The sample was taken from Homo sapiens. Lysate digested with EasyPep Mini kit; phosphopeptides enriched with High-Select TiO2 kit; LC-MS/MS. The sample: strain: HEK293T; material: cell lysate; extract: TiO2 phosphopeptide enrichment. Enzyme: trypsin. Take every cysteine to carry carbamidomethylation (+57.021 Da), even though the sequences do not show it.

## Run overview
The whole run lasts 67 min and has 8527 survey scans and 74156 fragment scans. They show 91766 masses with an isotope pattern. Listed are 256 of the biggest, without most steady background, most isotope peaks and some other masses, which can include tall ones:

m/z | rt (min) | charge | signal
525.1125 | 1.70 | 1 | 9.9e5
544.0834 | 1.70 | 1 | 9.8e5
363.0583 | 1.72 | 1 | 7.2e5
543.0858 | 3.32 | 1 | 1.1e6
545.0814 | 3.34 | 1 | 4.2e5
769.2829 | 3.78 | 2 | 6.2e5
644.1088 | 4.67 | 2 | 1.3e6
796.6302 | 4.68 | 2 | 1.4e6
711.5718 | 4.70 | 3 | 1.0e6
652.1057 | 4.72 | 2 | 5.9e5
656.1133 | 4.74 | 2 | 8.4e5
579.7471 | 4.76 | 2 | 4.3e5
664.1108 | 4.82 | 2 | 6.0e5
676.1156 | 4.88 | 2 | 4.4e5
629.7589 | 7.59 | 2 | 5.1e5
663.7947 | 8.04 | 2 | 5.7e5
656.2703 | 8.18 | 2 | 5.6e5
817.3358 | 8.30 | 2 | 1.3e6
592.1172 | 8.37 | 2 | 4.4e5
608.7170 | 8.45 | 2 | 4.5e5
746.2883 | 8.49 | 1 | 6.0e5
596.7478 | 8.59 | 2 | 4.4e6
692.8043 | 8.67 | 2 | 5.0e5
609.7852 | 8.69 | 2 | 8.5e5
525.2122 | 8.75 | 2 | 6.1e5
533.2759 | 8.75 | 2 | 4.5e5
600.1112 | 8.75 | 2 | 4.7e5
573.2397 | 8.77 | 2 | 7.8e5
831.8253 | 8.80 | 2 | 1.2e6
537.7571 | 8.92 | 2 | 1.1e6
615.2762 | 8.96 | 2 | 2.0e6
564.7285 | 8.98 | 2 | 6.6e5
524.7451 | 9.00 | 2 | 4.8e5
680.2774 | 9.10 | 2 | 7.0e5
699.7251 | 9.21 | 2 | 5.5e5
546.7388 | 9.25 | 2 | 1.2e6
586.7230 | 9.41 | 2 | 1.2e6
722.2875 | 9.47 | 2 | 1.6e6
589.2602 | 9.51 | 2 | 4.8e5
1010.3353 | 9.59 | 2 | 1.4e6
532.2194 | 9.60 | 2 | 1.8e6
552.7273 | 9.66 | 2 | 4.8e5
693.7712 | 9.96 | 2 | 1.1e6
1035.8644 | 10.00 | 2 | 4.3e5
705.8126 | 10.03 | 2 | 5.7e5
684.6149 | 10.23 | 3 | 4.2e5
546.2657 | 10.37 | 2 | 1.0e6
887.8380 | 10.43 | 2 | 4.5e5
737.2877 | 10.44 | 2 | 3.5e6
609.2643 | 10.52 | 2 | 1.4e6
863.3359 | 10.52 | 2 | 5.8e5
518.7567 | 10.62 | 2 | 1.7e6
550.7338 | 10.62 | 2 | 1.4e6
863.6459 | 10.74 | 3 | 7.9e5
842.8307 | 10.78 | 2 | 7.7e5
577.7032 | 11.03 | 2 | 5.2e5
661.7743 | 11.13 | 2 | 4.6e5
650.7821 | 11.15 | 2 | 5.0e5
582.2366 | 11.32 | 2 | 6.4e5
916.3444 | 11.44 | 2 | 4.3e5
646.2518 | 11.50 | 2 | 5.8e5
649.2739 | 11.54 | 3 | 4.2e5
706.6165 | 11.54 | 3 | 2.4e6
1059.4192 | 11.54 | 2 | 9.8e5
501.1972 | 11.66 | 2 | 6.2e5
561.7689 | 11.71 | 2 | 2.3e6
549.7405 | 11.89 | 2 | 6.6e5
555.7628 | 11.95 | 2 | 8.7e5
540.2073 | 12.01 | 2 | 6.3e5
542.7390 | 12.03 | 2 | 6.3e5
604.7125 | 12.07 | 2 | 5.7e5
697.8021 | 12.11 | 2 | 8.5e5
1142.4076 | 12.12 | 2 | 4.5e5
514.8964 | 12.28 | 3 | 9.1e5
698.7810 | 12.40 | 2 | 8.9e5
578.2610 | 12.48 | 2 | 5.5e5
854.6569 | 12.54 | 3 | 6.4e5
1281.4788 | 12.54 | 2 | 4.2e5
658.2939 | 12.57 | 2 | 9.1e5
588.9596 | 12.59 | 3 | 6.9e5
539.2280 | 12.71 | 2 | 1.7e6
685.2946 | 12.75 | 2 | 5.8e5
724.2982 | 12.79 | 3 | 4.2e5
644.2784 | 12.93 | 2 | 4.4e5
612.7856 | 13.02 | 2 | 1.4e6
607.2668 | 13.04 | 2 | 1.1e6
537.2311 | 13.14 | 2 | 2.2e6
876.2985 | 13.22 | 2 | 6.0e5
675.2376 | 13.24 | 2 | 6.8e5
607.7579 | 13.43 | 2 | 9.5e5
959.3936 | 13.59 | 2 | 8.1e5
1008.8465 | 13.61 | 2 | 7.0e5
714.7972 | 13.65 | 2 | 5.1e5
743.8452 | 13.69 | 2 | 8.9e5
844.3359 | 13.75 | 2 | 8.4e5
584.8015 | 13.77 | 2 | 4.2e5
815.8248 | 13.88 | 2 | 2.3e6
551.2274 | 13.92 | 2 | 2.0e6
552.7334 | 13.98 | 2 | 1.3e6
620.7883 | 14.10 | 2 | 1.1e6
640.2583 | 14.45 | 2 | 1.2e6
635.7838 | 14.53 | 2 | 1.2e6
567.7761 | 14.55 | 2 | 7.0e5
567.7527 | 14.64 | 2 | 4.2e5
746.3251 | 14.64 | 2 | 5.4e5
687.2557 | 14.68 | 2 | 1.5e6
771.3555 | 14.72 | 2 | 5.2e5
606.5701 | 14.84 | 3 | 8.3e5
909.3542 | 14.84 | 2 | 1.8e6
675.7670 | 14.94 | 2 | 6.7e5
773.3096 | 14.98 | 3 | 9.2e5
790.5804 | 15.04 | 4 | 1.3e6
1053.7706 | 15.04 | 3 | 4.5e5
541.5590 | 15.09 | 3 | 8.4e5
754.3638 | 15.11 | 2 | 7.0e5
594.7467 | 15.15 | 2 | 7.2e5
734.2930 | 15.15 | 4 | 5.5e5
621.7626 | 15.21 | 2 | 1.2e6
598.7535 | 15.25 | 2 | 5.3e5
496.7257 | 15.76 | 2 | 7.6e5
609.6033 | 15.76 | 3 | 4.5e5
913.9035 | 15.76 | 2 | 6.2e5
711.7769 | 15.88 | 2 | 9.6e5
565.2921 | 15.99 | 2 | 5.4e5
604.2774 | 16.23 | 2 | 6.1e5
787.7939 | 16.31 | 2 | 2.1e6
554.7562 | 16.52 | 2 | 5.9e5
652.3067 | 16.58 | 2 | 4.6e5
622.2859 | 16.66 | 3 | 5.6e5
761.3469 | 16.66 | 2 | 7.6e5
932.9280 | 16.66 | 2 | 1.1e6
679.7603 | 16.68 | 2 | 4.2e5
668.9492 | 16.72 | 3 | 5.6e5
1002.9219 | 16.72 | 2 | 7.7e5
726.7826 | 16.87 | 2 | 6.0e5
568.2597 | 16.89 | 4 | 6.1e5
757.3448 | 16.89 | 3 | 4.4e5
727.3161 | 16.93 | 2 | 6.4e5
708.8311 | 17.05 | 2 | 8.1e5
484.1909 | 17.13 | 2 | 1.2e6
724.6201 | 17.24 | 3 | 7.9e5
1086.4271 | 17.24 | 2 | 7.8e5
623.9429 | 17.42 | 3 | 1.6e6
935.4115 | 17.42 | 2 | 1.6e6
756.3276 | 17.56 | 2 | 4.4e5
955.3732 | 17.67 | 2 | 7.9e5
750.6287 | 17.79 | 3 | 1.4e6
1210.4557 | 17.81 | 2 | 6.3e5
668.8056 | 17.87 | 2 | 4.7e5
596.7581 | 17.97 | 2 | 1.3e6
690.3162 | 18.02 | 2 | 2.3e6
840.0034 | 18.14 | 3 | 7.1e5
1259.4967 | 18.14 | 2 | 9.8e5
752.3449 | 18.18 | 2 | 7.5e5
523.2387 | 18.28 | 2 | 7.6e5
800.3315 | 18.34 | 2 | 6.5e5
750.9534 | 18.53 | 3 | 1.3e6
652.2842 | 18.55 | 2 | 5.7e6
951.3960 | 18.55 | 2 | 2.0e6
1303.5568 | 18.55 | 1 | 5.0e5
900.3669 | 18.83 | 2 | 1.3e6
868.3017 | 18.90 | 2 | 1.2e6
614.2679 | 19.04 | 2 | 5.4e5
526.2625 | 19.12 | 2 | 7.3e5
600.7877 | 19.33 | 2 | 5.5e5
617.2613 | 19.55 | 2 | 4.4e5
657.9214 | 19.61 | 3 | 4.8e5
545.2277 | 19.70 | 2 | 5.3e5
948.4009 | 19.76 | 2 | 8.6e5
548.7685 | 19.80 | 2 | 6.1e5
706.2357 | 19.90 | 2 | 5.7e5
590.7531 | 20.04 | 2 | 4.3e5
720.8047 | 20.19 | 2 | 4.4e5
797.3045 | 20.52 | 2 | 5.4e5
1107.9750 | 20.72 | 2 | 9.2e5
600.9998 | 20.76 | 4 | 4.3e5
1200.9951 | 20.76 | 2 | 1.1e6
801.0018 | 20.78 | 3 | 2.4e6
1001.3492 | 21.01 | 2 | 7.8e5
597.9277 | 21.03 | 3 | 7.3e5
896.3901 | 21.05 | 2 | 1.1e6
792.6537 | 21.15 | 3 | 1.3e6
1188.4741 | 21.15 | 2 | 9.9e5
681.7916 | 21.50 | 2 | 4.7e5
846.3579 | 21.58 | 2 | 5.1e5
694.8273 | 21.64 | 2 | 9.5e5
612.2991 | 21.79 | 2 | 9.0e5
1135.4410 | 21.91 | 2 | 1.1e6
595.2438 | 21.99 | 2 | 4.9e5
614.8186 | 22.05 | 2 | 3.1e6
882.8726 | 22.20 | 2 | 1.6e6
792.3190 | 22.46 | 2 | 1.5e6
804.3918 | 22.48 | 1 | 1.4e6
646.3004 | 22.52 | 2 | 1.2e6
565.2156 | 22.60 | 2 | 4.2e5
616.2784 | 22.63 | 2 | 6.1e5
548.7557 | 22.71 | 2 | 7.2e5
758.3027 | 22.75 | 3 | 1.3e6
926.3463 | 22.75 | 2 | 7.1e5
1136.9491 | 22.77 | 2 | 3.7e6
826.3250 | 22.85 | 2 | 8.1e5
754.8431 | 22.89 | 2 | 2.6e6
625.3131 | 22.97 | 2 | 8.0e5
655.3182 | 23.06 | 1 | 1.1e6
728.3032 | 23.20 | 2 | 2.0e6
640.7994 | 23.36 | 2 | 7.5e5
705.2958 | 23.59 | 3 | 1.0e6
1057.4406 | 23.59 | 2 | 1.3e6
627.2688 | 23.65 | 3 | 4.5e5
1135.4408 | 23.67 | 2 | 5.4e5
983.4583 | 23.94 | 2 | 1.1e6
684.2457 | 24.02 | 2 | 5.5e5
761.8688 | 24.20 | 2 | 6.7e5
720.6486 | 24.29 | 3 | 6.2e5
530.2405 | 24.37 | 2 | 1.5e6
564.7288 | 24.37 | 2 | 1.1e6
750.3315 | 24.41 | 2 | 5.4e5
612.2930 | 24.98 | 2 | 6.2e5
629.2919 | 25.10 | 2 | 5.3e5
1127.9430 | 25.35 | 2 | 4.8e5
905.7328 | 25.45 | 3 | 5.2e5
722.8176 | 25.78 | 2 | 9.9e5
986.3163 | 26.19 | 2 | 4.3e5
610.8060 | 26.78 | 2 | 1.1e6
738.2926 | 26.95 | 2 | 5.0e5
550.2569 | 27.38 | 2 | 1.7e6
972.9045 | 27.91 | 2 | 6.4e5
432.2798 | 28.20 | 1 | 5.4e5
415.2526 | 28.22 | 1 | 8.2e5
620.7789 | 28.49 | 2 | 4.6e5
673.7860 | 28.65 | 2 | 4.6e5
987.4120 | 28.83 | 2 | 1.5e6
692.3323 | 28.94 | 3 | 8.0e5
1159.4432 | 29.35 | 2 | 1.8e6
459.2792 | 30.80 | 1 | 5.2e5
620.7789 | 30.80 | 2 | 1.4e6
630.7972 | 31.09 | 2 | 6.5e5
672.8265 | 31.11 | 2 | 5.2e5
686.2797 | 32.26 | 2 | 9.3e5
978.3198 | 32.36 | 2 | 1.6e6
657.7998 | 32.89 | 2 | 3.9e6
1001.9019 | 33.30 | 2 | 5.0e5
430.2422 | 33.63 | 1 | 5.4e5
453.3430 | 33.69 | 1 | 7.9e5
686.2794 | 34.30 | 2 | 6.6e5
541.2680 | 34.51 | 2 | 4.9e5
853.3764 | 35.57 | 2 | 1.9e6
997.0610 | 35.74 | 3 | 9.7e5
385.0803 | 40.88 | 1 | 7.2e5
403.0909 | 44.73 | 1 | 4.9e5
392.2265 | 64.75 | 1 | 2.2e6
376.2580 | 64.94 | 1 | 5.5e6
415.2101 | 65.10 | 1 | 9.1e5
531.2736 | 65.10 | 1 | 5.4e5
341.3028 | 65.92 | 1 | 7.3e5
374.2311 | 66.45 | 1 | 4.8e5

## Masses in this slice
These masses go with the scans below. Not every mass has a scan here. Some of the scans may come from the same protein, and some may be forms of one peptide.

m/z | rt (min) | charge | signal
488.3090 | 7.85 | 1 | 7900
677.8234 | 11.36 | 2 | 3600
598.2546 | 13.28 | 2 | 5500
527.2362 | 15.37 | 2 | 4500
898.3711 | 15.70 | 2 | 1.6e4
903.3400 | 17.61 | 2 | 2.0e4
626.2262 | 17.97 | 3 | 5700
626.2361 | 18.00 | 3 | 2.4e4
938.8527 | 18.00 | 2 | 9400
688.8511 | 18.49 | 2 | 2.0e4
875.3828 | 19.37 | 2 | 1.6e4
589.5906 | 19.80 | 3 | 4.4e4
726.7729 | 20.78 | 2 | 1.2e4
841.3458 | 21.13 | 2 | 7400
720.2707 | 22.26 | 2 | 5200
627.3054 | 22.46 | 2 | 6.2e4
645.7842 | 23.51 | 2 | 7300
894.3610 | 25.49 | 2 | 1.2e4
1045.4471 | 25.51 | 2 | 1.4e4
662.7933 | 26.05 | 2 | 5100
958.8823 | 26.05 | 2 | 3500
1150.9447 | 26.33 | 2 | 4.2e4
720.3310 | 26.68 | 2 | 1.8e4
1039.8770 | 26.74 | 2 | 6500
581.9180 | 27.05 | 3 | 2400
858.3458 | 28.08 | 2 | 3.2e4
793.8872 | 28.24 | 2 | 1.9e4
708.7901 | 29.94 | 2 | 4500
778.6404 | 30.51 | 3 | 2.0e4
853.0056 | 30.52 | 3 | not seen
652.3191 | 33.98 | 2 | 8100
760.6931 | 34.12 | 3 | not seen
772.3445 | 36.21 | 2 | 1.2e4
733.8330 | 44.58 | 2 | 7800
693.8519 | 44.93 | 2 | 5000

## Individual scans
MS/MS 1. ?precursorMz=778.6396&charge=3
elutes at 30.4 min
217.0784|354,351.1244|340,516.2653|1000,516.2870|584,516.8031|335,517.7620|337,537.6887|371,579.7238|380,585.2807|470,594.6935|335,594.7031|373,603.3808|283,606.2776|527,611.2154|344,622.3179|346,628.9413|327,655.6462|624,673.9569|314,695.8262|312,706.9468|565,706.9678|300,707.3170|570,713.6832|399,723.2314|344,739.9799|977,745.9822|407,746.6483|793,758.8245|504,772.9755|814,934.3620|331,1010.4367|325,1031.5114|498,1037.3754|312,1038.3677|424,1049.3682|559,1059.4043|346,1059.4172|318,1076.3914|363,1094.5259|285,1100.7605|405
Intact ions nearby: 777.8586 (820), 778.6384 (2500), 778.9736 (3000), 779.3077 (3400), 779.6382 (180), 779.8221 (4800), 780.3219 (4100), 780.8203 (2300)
Plausible peptides:
#1 DTY(+79.97)SDRSGSSS(+79.97)PDSEITELK	long shot
#2 DTYSDRS(+79.97)GSSS(+79.97)PDSEITELK	long shot
#3 DTYSDRSGS(+79.97)SS(+79.97)PDSEITELK	long shot
#4 DTYS(+79.97)DRSGSSS(+79.97)PDSEITELK	long shot
The site of the modification is ambiguous.
Interpreted peaks (first sequence): y5 = 603.3808 | y9 = 1031.5114 | y9²⁺ = 516.2653 | y14²⁺ = 758.8245 | y18²⁺ = 1059.4172 | b2 = 217.0784 | b9 = 1049.3682 | y18-H3PO4²⁺ = 1010.4367 | prec-H3PO4³⁺ = 745.9822 | prec-NH3³⁺ = 772.9755

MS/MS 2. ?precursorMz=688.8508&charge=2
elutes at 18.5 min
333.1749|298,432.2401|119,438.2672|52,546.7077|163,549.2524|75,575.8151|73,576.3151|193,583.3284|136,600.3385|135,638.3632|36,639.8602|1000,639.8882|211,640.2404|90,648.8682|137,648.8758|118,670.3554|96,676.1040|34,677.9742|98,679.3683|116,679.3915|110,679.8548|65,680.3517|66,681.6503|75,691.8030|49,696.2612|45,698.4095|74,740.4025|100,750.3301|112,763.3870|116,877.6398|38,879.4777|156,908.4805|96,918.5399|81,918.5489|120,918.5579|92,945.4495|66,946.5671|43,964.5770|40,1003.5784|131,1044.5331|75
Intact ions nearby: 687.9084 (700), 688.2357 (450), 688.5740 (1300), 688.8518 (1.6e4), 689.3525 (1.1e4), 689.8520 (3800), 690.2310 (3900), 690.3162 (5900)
Plausible peptides:
#1 LTRPAAS(+79.97)PAVGEK	very likely
Interpreted peaks: y3 = 333.1749 | y4 = 432.2401 | y6 = 600.3385 | b9 = 945.4495 | b10 = 1044.5331 | y8-H3PO4 = 740.4025 | y10-H3PO4 = 908.4805 | y12-H3PO4²⁺ = 583.3284 | b7-H3PO4 = 679.3915 | b11-H3PO4 = 1003.5784 | prec-H3PO4²⁺ = 639.8602 | prec-H2O²⁺ = 679.8548 | prec-H2O²⁺ 13C = 680.3517

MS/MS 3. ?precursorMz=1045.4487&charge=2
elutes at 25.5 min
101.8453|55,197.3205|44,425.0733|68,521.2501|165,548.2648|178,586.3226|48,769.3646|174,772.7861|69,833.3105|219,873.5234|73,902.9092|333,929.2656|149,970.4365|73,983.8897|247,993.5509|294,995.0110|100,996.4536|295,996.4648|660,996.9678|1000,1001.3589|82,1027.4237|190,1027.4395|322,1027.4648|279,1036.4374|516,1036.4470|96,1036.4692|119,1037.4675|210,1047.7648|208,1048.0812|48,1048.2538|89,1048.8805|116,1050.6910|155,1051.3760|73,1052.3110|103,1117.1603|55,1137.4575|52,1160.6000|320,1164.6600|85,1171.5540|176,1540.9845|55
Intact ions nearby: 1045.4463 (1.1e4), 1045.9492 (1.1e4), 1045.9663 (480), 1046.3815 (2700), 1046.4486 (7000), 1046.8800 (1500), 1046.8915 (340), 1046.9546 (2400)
Plausible peptides:
#1 S(+79.97)TPSHGSVSSLNSTGSLS(+79.97)PK	long shot
#2 S(+79.97)TPSHGSVSSLNSTGS(+79.97)LSPK	long shot
#3 STPS(+79.97)HGSVSSLNSTGSLS(+79.97)PK	long shot
The site of the modification is ambiguous.
Interpreted peaks (first sequence): y9 = 970.4365 | b8 = 833.3105 | y18-NH3²⁺ = 902.9092 | prec-H3PO4²⁺ = 996.4536 | prec-H2O²⁺ = 1036.4374

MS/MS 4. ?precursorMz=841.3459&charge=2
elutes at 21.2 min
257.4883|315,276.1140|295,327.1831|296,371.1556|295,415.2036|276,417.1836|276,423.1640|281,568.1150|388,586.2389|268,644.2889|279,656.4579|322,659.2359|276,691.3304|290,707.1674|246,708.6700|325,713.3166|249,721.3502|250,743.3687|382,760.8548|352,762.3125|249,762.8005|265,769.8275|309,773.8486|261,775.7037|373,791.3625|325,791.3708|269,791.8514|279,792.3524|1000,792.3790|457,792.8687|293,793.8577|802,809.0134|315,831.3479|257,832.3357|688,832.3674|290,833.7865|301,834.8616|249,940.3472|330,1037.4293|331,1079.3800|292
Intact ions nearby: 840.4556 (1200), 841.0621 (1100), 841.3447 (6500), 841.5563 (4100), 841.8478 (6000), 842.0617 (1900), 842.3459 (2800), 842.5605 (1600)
Plausible peptides: unknown

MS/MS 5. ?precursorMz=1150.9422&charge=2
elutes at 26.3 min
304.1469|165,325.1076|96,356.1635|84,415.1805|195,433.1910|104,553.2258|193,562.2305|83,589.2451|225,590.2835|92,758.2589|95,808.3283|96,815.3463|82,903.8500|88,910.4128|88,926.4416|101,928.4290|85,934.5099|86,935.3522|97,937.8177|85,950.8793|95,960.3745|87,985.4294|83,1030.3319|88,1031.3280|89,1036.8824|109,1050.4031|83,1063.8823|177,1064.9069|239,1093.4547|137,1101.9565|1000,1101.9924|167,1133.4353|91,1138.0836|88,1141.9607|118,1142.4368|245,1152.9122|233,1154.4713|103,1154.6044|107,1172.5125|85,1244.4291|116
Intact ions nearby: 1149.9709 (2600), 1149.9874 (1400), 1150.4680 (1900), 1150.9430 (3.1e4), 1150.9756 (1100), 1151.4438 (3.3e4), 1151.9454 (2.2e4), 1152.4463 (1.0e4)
Plausible peptides:
#1 (-17.03)-QAFDDAIAELDTLNEDS(+79.97)Y(+79.97)K	toss-up
#2 (-17.03)-QAFDDAIAELDT(+79.97)LNEDSY(+79.97)K	long shot
#3 (-17.03)-QAFDDAIAELDT(+79.97)LNEDS(+79.97)YK	long shot
The site of the modification is ambiguous.
Interpreted peaks (first sequence): y9 = 1244.4291 | b8 = 815.3463 | b11 = 1172.5125 | prec-H3PO4²⁺ = 1101.9565 | prec-H2O²⁺ = 1141.9607 | prec-NH3²⁺ = 1142.4368 | DDAI internal = 415.1805

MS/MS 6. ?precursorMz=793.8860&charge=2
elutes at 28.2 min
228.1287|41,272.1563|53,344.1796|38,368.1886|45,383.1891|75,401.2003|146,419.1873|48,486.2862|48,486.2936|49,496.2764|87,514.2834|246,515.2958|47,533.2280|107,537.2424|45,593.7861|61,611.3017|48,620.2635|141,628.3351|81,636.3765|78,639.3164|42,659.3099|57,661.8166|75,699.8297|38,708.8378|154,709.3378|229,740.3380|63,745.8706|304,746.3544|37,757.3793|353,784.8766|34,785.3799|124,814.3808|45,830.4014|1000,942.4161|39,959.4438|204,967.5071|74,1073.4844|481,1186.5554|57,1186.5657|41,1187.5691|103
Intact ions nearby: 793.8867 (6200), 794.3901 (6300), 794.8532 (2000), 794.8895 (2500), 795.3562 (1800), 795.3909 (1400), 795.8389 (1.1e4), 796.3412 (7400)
Plausible peptides:
#1 AVTELNEPLSNEDR	near certain
Interpreted peaks: y3 = 419.1873 | y4 = 533.2280 | y5 = 620.2635 | y7 = 830.4014 | y8 = 959.4438 | y9 = 1073.4844 | y9²⁺ = 537.2424 | y10 = 1186.5657 | y10²⁺ = 593.7861 | y12²⁺ = 708.8378 | b3 = 272.1563 | b4 = 401.2003 | b5 = 514.2834 | b6 = 628.3351 | b7 = 757.3793 | b9 = 967.5071 | y8-NH3 = 942.4161 | y12-H2O²⁺ = 699.8297 | b4-H2O = 383.1891 | b5-H2O = 496.2764 | b6-NH3 = 611.3017 | b7-NH3 = 740.3380 | a5 = 486.2936 | prec-H2O²⁺ = 784.8766 | prec-NH3²⁺ = 785.3799 | TEL internal = 344.1796 | y12²⁺ 13C = 709.3378

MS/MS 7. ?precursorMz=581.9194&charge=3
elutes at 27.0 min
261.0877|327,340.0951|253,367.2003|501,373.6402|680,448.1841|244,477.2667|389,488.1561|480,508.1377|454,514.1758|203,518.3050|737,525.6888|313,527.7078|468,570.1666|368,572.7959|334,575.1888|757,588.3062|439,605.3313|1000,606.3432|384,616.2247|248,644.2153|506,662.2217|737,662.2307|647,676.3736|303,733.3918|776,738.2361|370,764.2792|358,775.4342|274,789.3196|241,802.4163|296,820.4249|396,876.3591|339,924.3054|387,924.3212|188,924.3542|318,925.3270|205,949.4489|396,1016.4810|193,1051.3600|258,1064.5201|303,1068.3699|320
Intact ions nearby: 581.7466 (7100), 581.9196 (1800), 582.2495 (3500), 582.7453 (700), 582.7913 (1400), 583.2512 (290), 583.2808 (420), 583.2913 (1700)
Plausible peptides:
#1 PY(+79.97)FSSFDSGASTNRK	near certain
Interpreted peaks: y4 = 518.3050 | y5 = 605.3313 | y6 = 676.3736 | y7 = 733.3918 | y7²⁺ = 367.2003 | y8 = 820.4249 | b3 = 488.1561 | b4 = 575.1888 | b5 = 662.2217 | b7 = 924.3212 | b9 = 1068.3699 | y5-NH3 = 588.3062 | y8-H2O = 802.4163 | y10-H2O = 1064.5201 | b5-H2O = 644.2153 | b7 13C = 925.3270

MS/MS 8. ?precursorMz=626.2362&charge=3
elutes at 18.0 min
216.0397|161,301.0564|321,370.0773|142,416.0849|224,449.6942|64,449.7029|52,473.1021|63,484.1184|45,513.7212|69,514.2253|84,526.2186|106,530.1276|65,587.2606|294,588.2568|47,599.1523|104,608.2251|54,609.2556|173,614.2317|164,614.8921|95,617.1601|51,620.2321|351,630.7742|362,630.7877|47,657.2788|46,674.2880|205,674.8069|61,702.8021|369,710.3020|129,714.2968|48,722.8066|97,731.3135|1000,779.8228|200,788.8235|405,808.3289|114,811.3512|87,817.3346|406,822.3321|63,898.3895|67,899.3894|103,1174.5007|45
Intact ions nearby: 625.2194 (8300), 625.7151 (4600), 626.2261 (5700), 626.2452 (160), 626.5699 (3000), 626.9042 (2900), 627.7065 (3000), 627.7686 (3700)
Plausible peptides:
#1 Y(+79.97)GDGGSSFQSTTGHCVH	near certain
Interpreted peaks: y5 = 609.2556 | y6 = 710.3020 | y7 = 811.3512 | y8 = 898.3895 | y8²⁺ = 449.6942 | y9²⁺ = 513.7212 | y10²⁺ = 587.2606 | y11²⁺ = 630.7742 | y12²⁺ = 674.2880 | y13²⁺ = 702.8021 | y14²⁺ = 731.3135 | y15²⁺ = 788.8235 | y15³⁺ = 526.2186 | y16²⁺ = 817.3346 | b2 = 301.0564 | b3 = 416.0849 | b4 = 473.1021 | b5 = 530.1276 | b6 = 617.1601 | y14-NH3²⁺ = 722.8066 | y15-H2O²⁺ = 779.8228 | y16-H2O²⁺ = 808.3289 | b6-H2O = 599.1523 | a1 = 216.0397 | prec-H2O³⁺ = 620.2321 | y9²⁺ 13C = 514.2253

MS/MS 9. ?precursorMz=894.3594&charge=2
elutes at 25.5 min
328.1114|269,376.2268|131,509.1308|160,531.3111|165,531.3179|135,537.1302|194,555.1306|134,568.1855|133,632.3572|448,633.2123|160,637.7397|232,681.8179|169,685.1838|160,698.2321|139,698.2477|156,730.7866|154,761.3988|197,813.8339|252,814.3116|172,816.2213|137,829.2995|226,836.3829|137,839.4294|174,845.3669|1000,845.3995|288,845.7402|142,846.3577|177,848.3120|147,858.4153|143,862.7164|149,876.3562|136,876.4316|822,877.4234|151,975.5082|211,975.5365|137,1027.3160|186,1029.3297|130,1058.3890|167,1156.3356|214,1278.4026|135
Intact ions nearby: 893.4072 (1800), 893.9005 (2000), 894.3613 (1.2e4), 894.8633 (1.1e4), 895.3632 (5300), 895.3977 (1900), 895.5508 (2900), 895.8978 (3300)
Plausible peptides:
#1 ES(+79.97)EEEEVDETGVEVK	near certain
Interpreted peaks: y5 = 531.3111 | y6 = 632.3572 | y7 = 761.3988 | y8 = 876.4316 | y9 = 975.5082 | y12²⁺ = 681.8179 | b4 = 555.1306 | b8 = 1027.3160 | b9 = 1156.3356 | y8-H2O = 858.4153 | b3-H3PO4 = 328.1114 | b4-H2O = 537.1302 | b7-H3PO4 = 814.3116 | b9-H3PO4 = 1058.3890 | prec-H3PO4²⁺ = 845.3669

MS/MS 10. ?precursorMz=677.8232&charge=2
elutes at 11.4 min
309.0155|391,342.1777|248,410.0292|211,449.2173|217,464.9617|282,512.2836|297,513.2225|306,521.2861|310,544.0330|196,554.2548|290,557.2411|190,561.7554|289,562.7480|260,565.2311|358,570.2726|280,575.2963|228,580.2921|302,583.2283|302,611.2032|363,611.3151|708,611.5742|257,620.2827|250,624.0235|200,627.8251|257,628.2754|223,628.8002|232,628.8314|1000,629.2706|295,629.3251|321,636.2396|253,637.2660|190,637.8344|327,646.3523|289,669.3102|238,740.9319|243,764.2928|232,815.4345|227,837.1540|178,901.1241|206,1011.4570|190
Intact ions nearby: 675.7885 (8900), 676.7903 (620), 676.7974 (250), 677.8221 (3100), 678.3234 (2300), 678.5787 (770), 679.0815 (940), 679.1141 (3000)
Plausible peptides:
#1 TNKPST(+79.97)PTTATR	toss-up
#2 TNKPS(+79.97)TPTTATR	toss-up
The site of the modification is ambiguous.
Interpreted peaks (first sequence): y6 = 646.3523 | y9 = 1011.4570 | y10²⁺ = 570.2726 | y6-NH3 = 629.3251 | y10-H3PO4²⁺ = 521.2861 | y10-NH3²⁺ = 561.7554 | b6-H3PO4 = 611.3151 | prec-H3PO4²⁺ = 628.8314 | prec-NH3²⁺ = 669.3102

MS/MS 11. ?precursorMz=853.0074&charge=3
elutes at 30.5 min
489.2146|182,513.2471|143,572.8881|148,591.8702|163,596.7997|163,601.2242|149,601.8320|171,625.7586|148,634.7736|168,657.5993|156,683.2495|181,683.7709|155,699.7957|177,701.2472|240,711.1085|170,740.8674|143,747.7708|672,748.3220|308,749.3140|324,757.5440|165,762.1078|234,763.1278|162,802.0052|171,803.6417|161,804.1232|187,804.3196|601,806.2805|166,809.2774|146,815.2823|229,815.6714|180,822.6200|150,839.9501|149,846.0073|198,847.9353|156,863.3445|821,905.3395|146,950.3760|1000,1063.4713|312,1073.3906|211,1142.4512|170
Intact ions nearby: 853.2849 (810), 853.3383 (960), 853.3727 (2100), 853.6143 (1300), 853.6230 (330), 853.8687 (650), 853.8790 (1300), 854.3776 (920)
Plausible peptides:
#1 KASSDMSASAGY(+79.97)EEISDPDMEEK	long shot
#2 KASSDMS(+79.97)ASAGYEEISDPDMEEK	long shot
#3 KASS(+79.97)DMSASAGYEEISDPDMEEK	long shot
#4 KAS(+79.97)SDMSASAGYEEISDPDMEEK	long shot
The site of the modification is ambiguous.
Interpreted peaks (first sequence): y6 = 748.3220 | y7 = 863.3445 | y8 = 950.3760 | y9 = 1063.4713 | b13²⁺ = 683.2495 | b14²⁺ = 747.7708 | b15²⁺ = 804.3196 | b17²⁺ = 905.3395

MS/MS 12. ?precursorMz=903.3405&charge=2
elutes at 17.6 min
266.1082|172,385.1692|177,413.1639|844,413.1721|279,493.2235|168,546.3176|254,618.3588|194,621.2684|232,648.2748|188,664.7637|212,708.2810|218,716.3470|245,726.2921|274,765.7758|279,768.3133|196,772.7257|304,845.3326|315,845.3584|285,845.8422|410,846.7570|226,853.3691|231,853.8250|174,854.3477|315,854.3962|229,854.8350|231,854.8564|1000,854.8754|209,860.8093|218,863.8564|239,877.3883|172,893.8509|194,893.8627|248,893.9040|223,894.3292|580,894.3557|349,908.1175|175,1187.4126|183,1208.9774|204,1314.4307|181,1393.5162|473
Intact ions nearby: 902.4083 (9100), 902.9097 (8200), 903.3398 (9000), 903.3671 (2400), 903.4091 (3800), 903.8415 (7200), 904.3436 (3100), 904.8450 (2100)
Plausible peptides:
#1 PGEEPSEY(+79.97)TDEEDTK	toss-up
#2 PGEEPSEYT(+79.97)DEEDTK	long shot
The site of the modification is ambiguous.
Interpreted peaks (first sequence): y5 = 621.2684 | b4 = 413.1639 | b7 = 726.2921 | b11 = 1314.4307 | b3-H2O = 266.1082 | b7-H2O = 708.2810 | a4 = 385.1692 | prec-H3PO4²⁺ = 854.3477 | prec-H2O²⁺ = 894.3292

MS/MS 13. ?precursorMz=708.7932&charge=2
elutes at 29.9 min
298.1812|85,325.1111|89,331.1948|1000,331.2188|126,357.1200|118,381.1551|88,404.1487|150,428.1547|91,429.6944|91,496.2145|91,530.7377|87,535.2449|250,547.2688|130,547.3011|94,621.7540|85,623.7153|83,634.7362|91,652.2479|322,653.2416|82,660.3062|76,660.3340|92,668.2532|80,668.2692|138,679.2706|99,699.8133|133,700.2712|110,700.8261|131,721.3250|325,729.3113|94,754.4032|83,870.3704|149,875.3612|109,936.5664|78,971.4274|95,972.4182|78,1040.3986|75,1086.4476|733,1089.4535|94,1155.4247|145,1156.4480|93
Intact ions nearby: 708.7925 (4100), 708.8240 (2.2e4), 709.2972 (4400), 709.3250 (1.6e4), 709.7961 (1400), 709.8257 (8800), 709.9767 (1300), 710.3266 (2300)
Plausible peptides:
#1 IY(+79.97)AMHWGTDSR	near certain
Interpreted peaks: y5 = 535.2449 | y6 = 721.3250 | y7²⁺ = 429.6944 | y9²⁺ = 530.7377 | y10²⁺ = 652.2479 | b2 = 357.1200 | b3 = 428.1547 | b8 = 1040.3986 | b9 = 1155.4247 | prec-NH3²⁺ = 700.2712

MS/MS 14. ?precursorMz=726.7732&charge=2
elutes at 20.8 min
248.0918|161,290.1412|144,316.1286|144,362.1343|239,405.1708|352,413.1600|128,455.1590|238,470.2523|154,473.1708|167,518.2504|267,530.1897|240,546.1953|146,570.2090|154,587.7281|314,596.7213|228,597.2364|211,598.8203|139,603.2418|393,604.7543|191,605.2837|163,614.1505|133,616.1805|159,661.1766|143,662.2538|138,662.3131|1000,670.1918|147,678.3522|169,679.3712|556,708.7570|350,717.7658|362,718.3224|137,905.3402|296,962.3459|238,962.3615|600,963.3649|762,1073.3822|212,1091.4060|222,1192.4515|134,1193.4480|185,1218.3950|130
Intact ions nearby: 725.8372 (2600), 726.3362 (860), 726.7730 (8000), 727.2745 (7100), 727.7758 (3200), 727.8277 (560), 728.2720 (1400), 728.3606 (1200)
Plausible peptides:
#1 EMTEGY(+79.97)GSLDDR	near certain
Interpreted peaks: y2 = 290.1412 | y3 = 405.1708 | y4 = 518.2504 | y5 = 605.2837 | y6 = 662.3131 | y7 = 905.3402 | y8 = 962.3615 | y9 = 1091.4060 | y9²⁺ = 546.1953 | y10 = 1192.4515 | y10²⁺ = 596.7213 | y11²⁺ = 662.2538 | b3 = 362.1343 | y9-H2O = 1073.3822 | y10-H2O²⁺ = 587.7281 | b4-H2O = 473.1708 | b5-H2O = 530.1897 | prec-H2O²⁺ = 717.7658 | y10 13C = 1193.4480

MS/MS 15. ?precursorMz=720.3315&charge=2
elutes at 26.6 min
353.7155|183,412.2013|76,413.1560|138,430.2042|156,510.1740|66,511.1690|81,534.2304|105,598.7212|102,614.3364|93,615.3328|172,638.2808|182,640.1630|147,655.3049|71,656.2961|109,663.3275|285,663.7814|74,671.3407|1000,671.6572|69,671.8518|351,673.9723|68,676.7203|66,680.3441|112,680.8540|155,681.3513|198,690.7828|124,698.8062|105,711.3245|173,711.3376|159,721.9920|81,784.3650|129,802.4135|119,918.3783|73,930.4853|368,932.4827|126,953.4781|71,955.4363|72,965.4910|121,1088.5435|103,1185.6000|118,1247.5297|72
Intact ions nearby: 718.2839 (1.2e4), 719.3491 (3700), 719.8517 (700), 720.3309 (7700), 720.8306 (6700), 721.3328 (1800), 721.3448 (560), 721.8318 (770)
Plausible peptides:
#1 DRAS(+79.97)PESLDLTR	toss-up
#2 DRASPES(+79.97)LDLTR	long shot
The site of the modification is ambiguous.
Interpreted peaks (first sequence): y8 = 930.4853 | b4 = 510.1740 | b4-H3PO4 = 412.2013 | b6-H3PO4 = 638.2808 | b8-H2O = 918.3783 | b11-H2O = 1247.5297 | prec-H3PO4²⁺ = 671.3407 | prec-H2O²⁺ = 711.3245

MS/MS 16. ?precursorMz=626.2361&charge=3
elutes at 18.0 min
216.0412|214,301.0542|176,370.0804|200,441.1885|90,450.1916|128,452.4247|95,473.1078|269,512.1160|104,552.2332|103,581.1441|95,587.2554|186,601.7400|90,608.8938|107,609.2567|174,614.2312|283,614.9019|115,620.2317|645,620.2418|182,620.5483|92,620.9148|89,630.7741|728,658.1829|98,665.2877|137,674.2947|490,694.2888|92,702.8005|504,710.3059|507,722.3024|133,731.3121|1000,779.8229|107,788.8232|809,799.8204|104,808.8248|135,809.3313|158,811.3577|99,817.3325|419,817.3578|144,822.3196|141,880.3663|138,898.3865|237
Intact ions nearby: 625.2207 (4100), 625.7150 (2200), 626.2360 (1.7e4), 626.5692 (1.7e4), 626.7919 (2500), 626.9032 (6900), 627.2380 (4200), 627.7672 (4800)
The same precursor as scan 8 and at about the same time. Recurring here: scan 8's y8, y10²⁺, y11²⁺, y12²⁺, y13²⁺, y14²⁺, y15²⁺ and y16²⁺.
Plausible peptides:
#1 Y(+79.97)GDGGSSFQSTTGHCVH	near certain
Interpreted peaks: y4 = 552.2332 | y5 = 609.2567 | y6 = 710.3059 | y7 = 811.3577 | y8 = 898.3865 | y10²⁺ = 587.2554 | y11²⁺ = 630.7741 | y12²⁺ = 674.2947 | y13²⁺ = 702.8005 | y14²⁺ = 731.3121 | y15²⁺ = 788.8232 | y16²⁺ = 817.3325 | b2 = 301.0542 | b4 = 473.1078 | y8-H2O = 880.3663 | y12-H2O²⁺ = 665.2877 | y13-NH3²⁺ = 694.2888 | y14-H2O²⁺ = 722.3024 | y15-H2O²⁺ = 779.8229 | y16-NH3²⁺ = 808.8248 | b5-H2O = 512.1160 | a1 = 216.0412 | prec-H2O³⁺ = 620.2317 | y16-NH3²⁺ 13C = 809.3313

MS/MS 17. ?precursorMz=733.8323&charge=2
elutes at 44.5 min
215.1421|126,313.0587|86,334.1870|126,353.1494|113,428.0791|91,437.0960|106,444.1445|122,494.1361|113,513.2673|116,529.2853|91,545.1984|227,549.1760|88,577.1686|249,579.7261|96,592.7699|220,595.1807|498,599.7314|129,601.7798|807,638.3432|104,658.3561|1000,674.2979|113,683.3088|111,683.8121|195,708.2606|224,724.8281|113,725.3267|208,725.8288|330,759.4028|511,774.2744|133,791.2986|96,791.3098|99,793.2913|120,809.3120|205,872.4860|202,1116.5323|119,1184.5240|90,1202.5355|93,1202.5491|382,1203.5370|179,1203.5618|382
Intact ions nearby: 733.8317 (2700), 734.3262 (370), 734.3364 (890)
Plausible peptides:
#1 TYSY(+79.97)LTPDLWK	near certain
Interpreted peaks: y5 = 658.3561 | y6 = 759.4028 | y7 = 872.4860 | y9 = 1202.5491 | y9²⁺ = 601.7798 | y10²⁺ = 683.3088 | b4 = 595.1807 | b5 = 708.2606 | b6 = 809.3120 | y9-H2O²⁺ = 592.7699 | y10-H2O²⁺ = 674.2979 | b4-H2O = 577.1686 | b6-H2O = 791.2986 | prec-H2O²⁺ = 724.8281 | prec-NH3²⁺ = 725.3267 | YSY(+79.97) internal = 494.1361 | SY(+79.97)LT internal = 545.1984 | prec-NH3²⁺ 13C = 725.8288 | y9 13C = 1203.5618

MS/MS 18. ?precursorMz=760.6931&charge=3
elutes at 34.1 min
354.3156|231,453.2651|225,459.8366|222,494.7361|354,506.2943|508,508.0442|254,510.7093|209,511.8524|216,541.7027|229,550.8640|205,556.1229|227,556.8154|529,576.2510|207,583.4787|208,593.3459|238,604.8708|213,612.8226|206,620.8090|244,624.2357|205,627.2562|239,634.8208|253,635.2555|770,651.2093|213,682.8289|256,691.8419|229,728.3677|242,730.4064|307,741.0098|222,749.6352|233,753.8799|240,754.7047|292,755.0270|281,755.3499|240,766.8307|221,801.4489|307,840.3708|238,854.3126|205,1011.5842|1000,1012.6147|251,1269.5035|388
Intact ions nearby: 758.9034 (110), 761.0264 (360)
Plausible peptides:
#1 KDPESSGS(+79.97)ATQTPLAQDINIK	long shot
#2 KDPES(+79.97)SGSATQTPLAQDINIK	long shot
#3 KDPESS(+79.97)GSATQTPLAQDINIK	long shot
#4 KDPESSGSAT(+79.97)QTPLAQDINIK	long shot
The site of the modification is ambiguous.
Interpreted peaks (first sequence): y6 = 730.4064 | y7 = 801.4489 | y9 = 1011.5842 | y9²⁺ = 506.2943 | y10²⁺ = 556.8154 | b12 = 1269.5035 | b12²⁺ = 635.2555 | b6-NH3 = 627.2562 | b15-H2O²⁺ = 766.8307 | prec-H2O³⁺ = 754.7047 | prec-NH3³⁺ = 755.0270

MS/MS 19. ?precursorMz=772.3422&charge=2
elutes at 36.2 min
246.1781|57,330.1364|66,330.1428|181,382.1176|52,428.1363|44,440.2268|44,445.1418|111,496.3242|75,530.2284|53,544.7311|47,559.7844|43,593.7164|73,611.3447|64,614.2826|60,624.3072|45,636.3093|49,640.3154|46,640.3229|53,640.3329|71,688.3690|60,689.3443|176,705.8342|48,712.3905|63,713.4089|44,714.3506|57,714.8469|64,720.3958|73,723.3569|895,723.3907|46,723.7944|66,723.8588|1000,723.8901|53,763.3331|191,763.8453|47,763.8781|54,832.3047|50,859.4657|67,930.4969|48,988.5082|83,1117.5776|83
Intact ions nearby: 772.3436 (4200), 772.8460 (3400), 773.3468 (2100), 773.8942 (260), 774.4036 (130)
Plausible peptides:
#1 S(+79.97)PYQEFTDHLVK	near certain
Interpreted peaks: y2 = 246.1781 | y4 = 496.3242 | y5 = 611.3447 | y6 = 712.3905 | y7 = 859.4657 | y8 = 988.5082 | y10²⁺ = 640.3229 | b6 = 832.3047 | b3-H3PO4 = 330.1428 | prec-H3PO4²⁺ = 723.3569 | prec-H2O²⁺ = 763.3331 | prec-NH3²⁺ = 763.8453 | prec-H3PO4²⁺ 13C = 723.8588

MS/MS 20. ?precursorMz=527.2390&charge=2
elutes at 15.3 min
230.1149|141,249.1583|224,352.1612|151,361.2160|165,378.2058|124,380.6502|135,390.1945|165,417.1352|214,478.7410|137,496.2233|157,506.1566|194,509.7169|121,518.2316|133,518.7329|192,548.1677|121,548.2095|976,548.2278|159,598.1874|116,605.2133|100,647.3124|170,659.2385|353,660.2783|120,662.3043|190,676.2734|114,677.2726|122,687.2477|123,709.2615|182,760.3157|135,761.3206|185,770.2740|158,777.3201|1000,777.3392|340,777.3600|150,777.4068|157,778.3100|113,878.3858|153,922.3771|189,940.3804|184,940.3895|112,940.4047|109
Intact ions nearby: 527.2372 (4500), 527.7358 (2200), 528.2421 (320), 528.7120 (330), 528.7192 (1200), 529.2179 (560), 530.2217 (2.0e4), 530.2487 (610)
Plausible peptides:
#1 LYTQSAY(+79.97)K	very likely
Interpreted peaks: y4 = 548.2095 | y5 = 676.2734 | y6 = 777.3201 | y7 = 940.3804 | b3 = 378.2058 | y5-NH3 = 659.2385 | y6-NH3²⁺ = 380.6502 | y7-H2O = 922.3771 | b6-NH3 = 647.3124 | a2 = 249.1583 | prec-H2O²⁺ = 518.2316 | prec-NH3²⁺ = 518.7329 | TQ internal = 230.1149

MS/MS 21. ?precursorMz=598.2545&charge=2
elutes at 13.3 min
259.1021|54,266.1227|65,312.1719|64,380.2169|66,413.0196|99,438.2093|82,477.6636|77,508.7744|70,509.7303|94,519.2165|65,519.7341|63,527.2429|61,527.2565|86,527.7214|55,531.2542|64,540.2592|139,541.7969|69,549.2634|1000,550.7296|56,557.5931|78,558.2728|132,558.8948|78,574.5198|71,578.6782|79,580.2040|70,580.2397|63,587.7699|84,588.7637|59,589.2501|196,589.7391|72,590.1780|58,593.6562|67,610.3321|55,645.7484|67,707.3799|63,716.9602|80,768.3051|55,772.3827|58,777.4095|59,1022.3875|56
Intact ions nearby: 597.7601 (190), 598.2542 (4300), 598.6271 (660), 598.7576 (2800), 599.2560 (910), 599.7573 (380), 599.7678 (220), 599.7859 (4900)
Plausible peptides:
#1 (-17.03)-QRTS(+79.97)GSGFHR	long shot
#2 (-17.03)-QRTSGS(+79.97)GFHR	long shot
#3 (-17.03)-QRT(+79.97)SGSGFHR	long shot
The site of the modification is ambiguous.
Interpreted peaks (first sequence): y2 = 312.1719 | b4-H3PO4 = 438.2093 | prec-H3PO4²⁺ = 549.2634 | prec-H2O²⁺ = 589.2501 | prec-NH3²⁺ = 589.7391

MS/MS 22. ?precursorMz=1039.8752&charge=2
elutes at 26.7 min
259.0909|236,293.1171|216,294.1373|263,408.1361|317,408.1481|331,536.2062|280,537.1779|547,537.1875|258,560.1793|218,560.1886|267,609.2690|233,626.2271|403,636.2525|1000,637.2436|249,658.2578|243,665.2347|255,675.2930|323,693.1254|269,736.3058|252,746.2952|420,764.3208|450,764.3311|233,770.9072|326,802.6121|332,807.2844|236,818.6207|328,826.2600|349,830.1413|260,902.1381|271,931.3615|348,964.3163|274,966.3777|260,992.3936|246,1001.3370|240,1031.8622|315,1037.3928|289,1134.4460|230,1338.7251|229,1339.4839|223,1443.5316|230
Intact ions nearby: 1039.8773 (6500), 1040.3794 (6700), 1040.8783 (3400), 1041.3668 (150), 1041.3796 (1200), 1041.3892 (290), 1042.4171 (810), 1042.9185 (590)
Plausible peptides:
#1 DYEEVGADSADGEDEGEEY	very likely
Interpreted peaks: y5 = 626.2271 | y14 = 1443.5316 | b3 = 408.1361 | b4 = 537.1875 | b5 = 636.2525 | b7 = 764.3208 | b9 = 966.3777 | b10 = 1037.3928 | y2-H2O = 293.1171 | b7-H2O = 746.2952 | b11-H2O = 1134.4460

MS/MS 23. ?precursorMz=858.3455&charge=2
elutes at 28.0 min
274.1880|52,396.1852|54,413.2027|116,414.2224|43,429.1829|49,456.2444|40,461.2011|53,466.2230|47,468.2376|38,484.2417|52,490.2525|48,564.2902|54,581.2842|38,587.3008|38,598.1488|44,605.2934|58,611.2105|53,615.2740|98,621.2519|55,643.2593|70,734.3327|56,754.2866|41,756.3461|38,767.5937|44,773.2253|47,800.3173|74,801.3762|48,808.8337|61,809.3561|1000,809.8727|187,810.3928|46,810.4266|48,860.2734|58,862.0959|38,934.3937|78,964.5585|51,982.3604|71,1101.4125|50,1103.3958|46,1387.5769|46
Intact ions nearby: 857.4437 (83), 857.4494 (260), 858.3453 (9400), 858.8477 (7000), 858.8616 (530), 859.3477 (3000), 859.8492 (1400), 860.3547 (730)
Plausible peptides:
#1 PLDSAMS(+79.97)AEEDTDVR	near certain
Interpreted peaks: y2 = 274.1880 | y5 = 605.2934 | y6 = 734.3327 | y9 = 1101.4125 | b4 = 413.2027 | b5 = 484.2417 | b6 = 615.2740 | b9 = 982.3604 | a5 = 456.2444 | prec-H3PO4²⁺ = 809.3561

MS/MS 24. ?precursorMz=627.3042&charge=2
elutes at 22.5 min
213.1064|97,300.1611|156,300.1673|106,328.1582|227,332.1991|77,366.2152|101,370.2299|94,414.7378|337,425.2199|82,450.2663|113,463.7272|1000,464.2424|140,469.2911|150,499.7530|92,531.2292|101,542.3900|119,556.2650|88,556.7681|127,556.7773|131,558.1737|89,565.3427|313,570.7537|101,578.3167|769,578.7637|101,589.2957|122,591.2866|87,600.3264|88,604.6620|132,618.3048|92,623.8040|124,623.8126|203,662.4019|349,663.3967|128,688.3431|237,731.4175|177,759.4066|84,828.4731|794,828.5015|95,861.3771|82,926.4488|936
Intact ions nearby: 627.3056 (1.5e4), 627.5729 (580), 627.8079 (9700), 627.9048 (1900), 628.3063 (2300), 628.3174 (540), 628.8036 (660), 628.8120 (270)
Plausible peptides:
#1 AAGGAPS(+79.97)PPPPVR	near certain
Interpreted peaks: y5 = 565.3427 | y6 = 662.4019 | y8 = 926.4488 | y8²⁺ = 463.7272 | y11²⁺ = 556.2650 | b5 = 328.1582 | b6 = 425.2199 | y7-H3PO4 = 731.4175 | y7-H3PO4²⁺ = 366.2152 | y8-H3PO4 = 828.4731 | y8-H3PO4²⁺ = 414.7378 | y9-H3PO4²⁺ = 450.2663 | b8-H3PO4 = 591.2866 | b9-H3PO4 = 688.3431 | a5 = 300.1673 | prec-H3PO4²⁺ = 578.3167 | prec-H2O²⁺ = 618.3048

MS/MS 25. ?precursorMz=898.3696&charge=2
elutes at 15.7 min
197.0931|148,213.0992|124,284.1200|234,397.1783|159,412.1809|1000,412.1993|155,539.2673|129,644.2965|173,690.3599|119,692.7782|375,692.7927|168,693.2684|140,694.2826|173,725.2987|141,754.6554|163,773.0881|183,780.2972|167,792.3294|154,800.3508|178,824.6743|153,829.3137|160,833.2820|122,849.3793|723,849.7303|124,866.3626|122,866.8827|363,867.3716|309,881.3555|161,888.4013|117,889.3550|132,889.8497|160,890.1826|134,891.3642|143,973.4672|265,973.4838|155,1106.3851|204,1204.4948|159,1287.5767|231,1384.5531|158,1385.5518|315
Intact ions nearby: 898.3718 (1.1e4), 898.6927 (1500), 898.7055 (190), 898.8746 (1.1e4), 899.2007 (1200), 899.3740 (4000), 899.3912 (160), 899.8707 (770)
Plausible peptides:
#1 DPAQPM(+15.99)S(+79.97)PGEATQSGAR	toss-up
Interpreted peaks: y7 = 690.3599 | y10 = 973.4672 | y13 = 1384.5531 | y13²⁺ = 692.7782 | y15²⁺ = 792.3294 | b3 = 284.1200 | b4 = 412.1809 | b10 = 1106.3851 | b7-H3PO4 = 725.2987 | prec-H3PO4²⁺ = 849.3793 | prec-CH4SO²⁺ = 866.3626 | prec-H2O²⁺ = 889.3550 | prec-NH3²⁺ = 889.8497

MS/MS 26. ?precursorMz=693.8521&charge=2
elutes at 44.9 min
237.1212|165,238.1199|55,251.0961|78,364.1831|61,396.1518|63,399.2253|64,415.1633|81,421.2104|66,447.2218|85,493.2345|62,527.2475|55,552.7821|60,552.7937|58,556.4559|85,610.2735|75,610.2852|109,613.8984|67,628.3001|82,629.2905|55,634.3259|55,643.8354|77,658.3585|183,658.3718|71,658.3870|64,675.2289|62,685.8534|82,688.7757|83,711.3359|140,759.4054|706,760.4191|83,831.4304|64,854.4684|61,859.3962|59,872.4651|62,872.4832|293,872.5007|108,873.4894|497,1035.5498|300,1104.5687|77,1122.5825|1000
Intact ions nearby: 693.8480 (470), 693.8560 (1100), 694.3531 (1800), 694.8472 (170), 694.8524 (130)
Against scan 17, this peptide measures about 79.96 Da lighter. Recurring here: that scan's y5, y6 and y7. Shifted by that mass: that scan's b5 to 628.3001, y9 to 1122.5825.
Plausible peptides:
#1 TYSYLTPDLWK	near certain
Interpreted peaks: y5 = 658.3585 | y6 = 759.4054 | y7 = 872.4832 | y8 = 1035.5498 | y9 = 1122.5825 | b5 = 628.3001 | y7-H2O = 854.4684 | y9-H2O = 1104.5687 | y9-H2O²⁺ = 552.7937 | y10-H2O²⁺ = 634.3259 | b5-H2O = 610.2852 | b6-H2O = 711.3359 | a2 = 237.1212 | YSYL internal = 527.2475

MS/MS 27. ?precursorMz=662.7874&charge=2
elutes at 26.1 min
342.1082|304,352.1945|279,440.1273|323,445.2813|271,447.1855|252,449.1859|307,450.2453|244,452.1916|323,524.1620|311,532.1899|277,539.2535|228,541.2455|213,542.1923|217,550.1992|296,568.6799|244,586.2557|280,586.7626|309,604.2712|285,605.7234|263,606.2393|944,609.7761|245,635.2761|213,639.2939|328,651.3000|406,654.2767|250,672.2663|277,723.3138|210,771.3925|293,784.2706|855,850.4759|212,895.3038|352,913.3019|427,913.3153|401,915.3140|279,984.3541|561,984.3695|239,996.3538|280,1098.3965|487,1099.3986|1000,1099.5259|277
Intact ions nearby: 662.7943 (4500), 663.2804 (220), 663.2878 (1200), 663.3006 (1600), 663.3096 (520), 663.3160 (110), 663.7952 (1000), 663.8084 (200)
Plausible peptides:
#1 LINAEY(+79.97)ACYK	very likely
Interpreted peaks: y4 = 541.2455 | y5 = 784.2706 | y6 = 913.3153 | y7 = 984.3541 | y8 = 1098.3965 | y9²⁺ = 606.2393 | y6-H2O = 895.3038 | prec-NH3²⁺ = 654.2767

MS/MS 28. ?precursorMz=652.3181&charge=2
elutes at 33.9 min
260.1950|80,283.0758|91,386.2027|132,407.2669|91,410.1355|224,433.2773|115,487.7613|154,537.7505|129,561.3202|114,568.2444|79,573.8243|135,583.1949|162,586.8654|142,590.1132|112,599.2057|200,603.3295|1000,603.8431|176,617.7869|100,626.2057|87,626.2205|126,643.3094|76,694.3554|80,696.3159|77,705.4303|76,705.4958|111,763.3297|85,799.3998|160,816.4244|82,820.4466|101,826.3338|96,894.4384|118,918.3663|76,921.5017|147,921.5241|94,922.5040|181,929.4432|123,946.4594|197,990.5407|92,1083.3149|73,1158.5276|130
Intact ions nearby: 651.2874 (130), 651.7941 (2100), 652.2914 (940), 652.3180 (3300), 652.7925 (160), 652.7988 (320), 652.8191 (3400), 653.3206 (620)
Plausible peptides:
#1 SKS(+79.97)TDNLAFLK	toss-up
#2 S(+79.97)KSTDNLAFLK	toss-up
The site of the modification is ambiguous.
Interpreted peaks (first sequence): y2 = 260.1950 | y3 = 407.2669 | y6 = 705.4303 | y7 = 820.4466 | y8 = 921.5017 | b5 = 599.2057 | b7 = 826.3338 | y9-H3PO4 = 990.5407 | b4-H3PO4 = 386.2027 | b8-H3PO4 = 799.3998 | b9-H3PO4 = 946.4594 | prec-H3PO4²⁺ = 603.3295 | prec-H2O²⁺ = 643.3094

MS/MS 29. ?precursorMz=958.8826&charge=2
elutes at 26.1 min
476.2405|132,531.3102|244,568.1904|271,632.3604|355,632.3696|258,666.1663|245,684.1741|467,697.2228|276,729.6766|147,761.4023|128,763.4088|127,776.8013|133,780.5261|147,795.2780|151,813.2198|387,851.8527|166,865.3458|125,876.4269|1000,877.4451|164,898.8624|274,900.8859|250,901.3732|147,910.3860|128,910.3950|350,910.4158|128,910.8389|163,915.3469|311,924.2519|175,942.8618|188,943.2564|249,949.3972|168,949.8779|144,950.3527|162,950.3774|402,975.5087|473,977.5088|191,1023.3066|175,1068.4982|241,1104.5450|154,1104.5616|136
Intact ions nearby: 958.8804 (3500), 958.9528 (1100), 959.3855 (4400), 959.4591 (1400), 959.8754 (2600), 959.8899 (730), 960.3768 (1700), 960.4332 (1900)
Against scan 9, this peptide measures about 129.05 Da heavier. Recurring here: scan 9's y5, y6, y7, y8 and y9. Shifted by that mass: that scan's b4 to 684.1741 (b5 here).
Plausible peptides:
#1 EES(+79.97)EEEEVDETGVEVK	very likely
Interpreted peaks: y5 = 531.3102 | y6 = 632.3604 | y7 = 761.4023 | y8 = 876.4269 | y9 = 975.5087 | y10 = 1104.5450 | b5 = 684.1741 | b6 = 813.2198 | b5-H2O = 666.1663 | b7-H2O = 924.2519 | b8-H2O = 1023.3066 | prec-H2O²⁺ = 949.8779 | prec-NH3²⁺ = 950.3774

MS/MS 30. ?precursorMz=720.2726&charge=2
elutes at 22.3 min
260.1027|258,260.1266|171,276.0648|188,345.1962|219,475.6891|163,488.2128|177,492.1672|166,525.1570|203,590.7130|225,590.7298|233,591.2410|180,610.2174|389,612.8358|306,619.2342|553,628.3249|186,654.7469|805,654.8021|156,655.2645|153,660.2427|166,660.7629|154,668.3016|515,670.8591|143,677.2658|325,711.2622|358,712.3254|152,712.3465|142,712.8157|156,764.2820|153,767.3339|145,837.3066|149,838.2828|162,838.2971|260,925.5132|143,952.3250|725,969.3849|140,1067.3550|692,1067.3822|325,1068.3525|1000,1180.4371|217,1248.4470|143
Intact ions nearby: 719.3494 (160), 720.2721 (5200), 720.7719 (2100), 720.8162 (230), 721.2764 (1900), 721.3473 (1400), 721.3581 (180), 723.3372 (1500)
Plausible peptides:
#1 MAGIDDCY(+79.97)TSAR	very likely
#2 MAGIDDCYTS(+79.97)AR	long shot
The site of the modification is ambiguous.
Interpreted peaks (first sequence): y5 = 677.2658 | y6 = 837.3066 | y7 = 952.3250 | y8 = 1067.3550 | y9 = 1180.4371 | y9²⁺ = 590.7130 | y10²⁺ = 619.2342 | y11²⁺ = 654.7469 | b3 = 260.1027 | b5 = 488.2128 | y5-NH3 = 660.2427 | y10-H2O²⁺ = 610.2174 | prec-H2O²⁺ = 711.2622 | TSA internal = 260.1266 | DC internal = 276.0648

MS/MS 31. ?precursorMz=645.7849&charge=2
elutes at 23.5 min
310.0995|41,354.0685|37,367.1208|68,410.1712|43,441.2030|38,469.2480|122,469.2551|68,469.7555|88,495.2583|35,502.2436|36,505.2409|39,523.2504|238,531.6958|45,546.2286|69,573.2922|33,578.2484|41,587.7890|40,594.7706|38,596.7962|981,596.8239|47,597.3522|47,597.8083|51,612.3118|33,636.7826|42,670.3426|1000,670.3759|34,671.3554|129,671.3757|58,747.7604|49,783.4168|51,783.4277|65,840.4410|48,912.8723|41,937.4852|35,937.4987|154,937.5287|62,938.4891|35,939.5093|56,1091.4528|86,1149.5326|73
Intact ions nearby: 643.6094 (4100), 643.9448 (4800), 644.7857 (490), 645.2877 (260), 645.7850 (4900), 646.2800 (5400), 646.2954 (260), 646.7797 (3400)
Plausible peptides:
#1 AS(+79.97)DPGLPAEEPK	near certain
Interpreted peaks: y4 = 502.2436 | y5 = 573.2922 | y6 = 670.3426 | y7 = 783.4277 | y8 = 840.4410 | y9 = 937.4987 | y9²⁺ = 469.2551 | b3 = 354.0685 | b5-H3PO4 = 410.1712 | b6-H3PO4 = 523.2504 | prec-H3PO4²⁺ = 596.7962 | prec-H2O²⁺ = 636.7826

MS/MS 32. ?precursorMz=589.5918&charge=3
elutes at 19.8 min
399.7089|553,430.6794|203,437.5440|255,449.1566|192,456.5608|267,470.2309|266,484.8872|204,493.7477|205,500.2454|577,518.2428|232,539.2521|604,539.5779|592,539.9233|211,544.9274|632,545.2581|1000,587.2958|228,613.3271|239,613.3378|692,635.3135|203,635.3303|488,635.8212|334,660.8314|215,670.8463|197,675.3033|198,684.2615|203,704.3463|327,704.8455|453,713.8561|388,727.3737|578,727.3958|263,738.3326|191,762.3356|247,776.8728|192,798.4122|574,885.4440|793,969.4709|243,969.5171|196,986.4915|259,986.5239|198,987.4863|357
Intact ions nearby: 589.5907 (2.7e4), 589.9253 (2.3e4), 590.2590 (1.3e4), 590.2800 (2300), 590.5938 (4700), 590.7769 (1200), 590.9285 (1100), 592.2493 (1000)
Plausible peptides:
#1 ENSS(+79.97)PSVTSANLDHTK	likely
#2 ENS(+79.97)SPSVTSANLDHTK	long shot
The site of the modification is ambiguous.
Interpreted peaks (first sequence): y4 = 500.2454 | y5 = 613.3271 | y6 = 727.3737 | y7 = 798.4122 | y7²⁺ = 399.7089 | y8 = 885.4440 | y9 = 986.4915 | y9²⁺ = 493.7477 | y12²⁺ = 635.3303 | y14²⁺ = 762.3356 | y9-NH3 = 969.4709

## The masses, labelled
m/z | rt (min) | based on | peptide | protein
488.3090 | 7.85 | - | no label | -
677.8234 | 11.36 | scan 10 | TNKPST(+79.97)PTTATR (site uncertain) | SPAST
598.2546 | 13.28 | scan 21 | (-17.03)-QRTS(+79.97)GSGFHR (only a guess) | WTAP, if the peptide is right
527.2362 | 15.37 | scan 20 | LYTQSAY(+79.97)K | DHX38
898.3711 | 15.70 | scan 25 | DPAQPM(+15.99)S(+79.97)PGEATQSGAR (only a guess) | MYBBP1A, if the peptide is right
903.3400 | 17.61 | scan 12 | PGEEPSEY(+79.97)TDEEDTK (uncertain) | PGRMC2, if the peptide is right
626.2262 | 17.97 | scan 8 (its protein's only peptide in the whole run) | Y(+79.97)GDGGSSFQSTTGHCVH | HNRNPH2 (rests on one peptide)
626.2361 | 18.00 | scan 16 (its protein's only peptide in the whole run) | Y(+79.97)GDGGSSFQSTTGHCVH | HNRNPH2 (rests on one peptide)
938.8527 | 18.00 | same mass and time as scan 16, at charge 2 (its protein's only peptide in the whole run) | Y(+79.97)GDGGSSFQSTTGHCVH | HNRNPH2 (rests on one peptide)
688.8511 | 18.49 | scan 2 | LTRPAAS(+79.97)PAVGEK | CLASRP
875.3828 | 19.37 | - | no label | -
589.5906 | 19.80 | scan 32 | ENSS(+79.97)PSVTSANLDHTK (site uncertain) | CCNK
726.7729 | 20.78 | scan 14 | EMTEGY(+79.97)GSLDDR | TIMELESS
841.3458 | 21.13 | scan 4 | no label | -
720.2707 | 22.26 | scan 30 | MAGIDDCY(+79.97)TSAR (site uncertain) | RPS2
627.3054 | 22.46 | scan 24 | AAGGAPS(+79.97)PPPPVR | TBC1D10B
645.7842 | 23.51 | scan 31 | AS(+79.97)DPGLPAEEPK | CAD
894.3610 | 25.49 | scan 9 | ES(+79.97)EEEEVDETGVEVK | NACA (or a close relative)
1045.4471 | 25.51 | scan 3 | S(+79.97)TPSHGSVSSLNSTGSLS(+79.97)PK (only a guess) | EPS15L1, if the peptide is right
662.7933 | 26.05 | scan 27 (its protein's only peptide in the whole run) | LINAEY(+79.97)ACYK | RAP1GAP (rests on one peptide)
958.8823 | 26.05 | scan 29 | EES(+79.97)EEEEVDETGVEVK | NACA (or a close relative)
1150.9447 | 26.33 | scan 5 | (-17.03)-QAFDDAIAELDTLNEDS(+79.97)Y(+79.97)K (only a guess) | YWHAH, if the peptide is right
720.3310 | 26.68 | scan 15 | DRAS(+79.97)PESLDLTR (uncertain) | PROX1, if the peptide is right
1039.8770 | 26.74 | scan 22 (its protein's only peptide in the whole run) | DYEEVGADSADGEDEGEEY | TUBA1C (rests on one peptide)
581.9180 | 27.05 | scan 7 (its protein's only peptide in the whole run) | PY(+79.97)FSSFDSGASTNRK | NUP42 (rests on one peptide)
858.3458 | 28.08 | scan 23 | PLDSAMS(+79.97)AEEDTDVR | MPHOSPH8
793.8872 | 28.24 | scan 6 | AVTELNEPLSNEDR | YWHAH
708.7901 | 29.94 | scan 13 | IY(+79.97)AMHWGTDSR | GNB2 (or a close relative)
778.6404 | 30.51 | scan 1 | DTY(+79.97)SDRSGSSS(+79.97)PDSEITELK (only a guess) | CTPS1, if the peptide is right
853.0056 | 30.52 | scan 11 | KASSDMSASAGY(+79.97)EEISDPDMEEK (only a guess) | SH3PXD2B, if the peptide is right
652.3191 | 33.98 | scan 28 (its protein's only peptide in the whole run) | SKS(+79.97)TDNLAFLK (site uncertain) | SPATA13 (rests on one peptide)
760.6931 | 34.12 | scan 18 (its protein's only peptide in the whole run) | KDPESSGS(+79.97)ATQTPLAQDINIK (only a guess) | MAML1, if the peptide is right (rests on one peptide)
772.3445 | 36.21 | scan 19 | S(+79.97)PYQEFTDHLVK | RPS2
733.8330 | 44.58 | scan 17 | TYSY(+79.97)LTPDLWK | RPS2
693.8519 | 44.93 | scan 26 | TYSYLTPDLWK | RPS2

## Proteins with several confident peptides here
- Scans 9 and 29: 2 peptides of Nascent polypeptide-associated complex subunit alpha (NACA, Q13765). These scans cover residues 164-179 of its 215 residues. Each could also come from a close relative.
- Scans 17, 19, 26 and 30: 3 peptides of Small ribosomal subunit protein uS5 (RPS2, P15880). These scans cover residues 216-227, 247-257 and 264-275 of its 293 residues.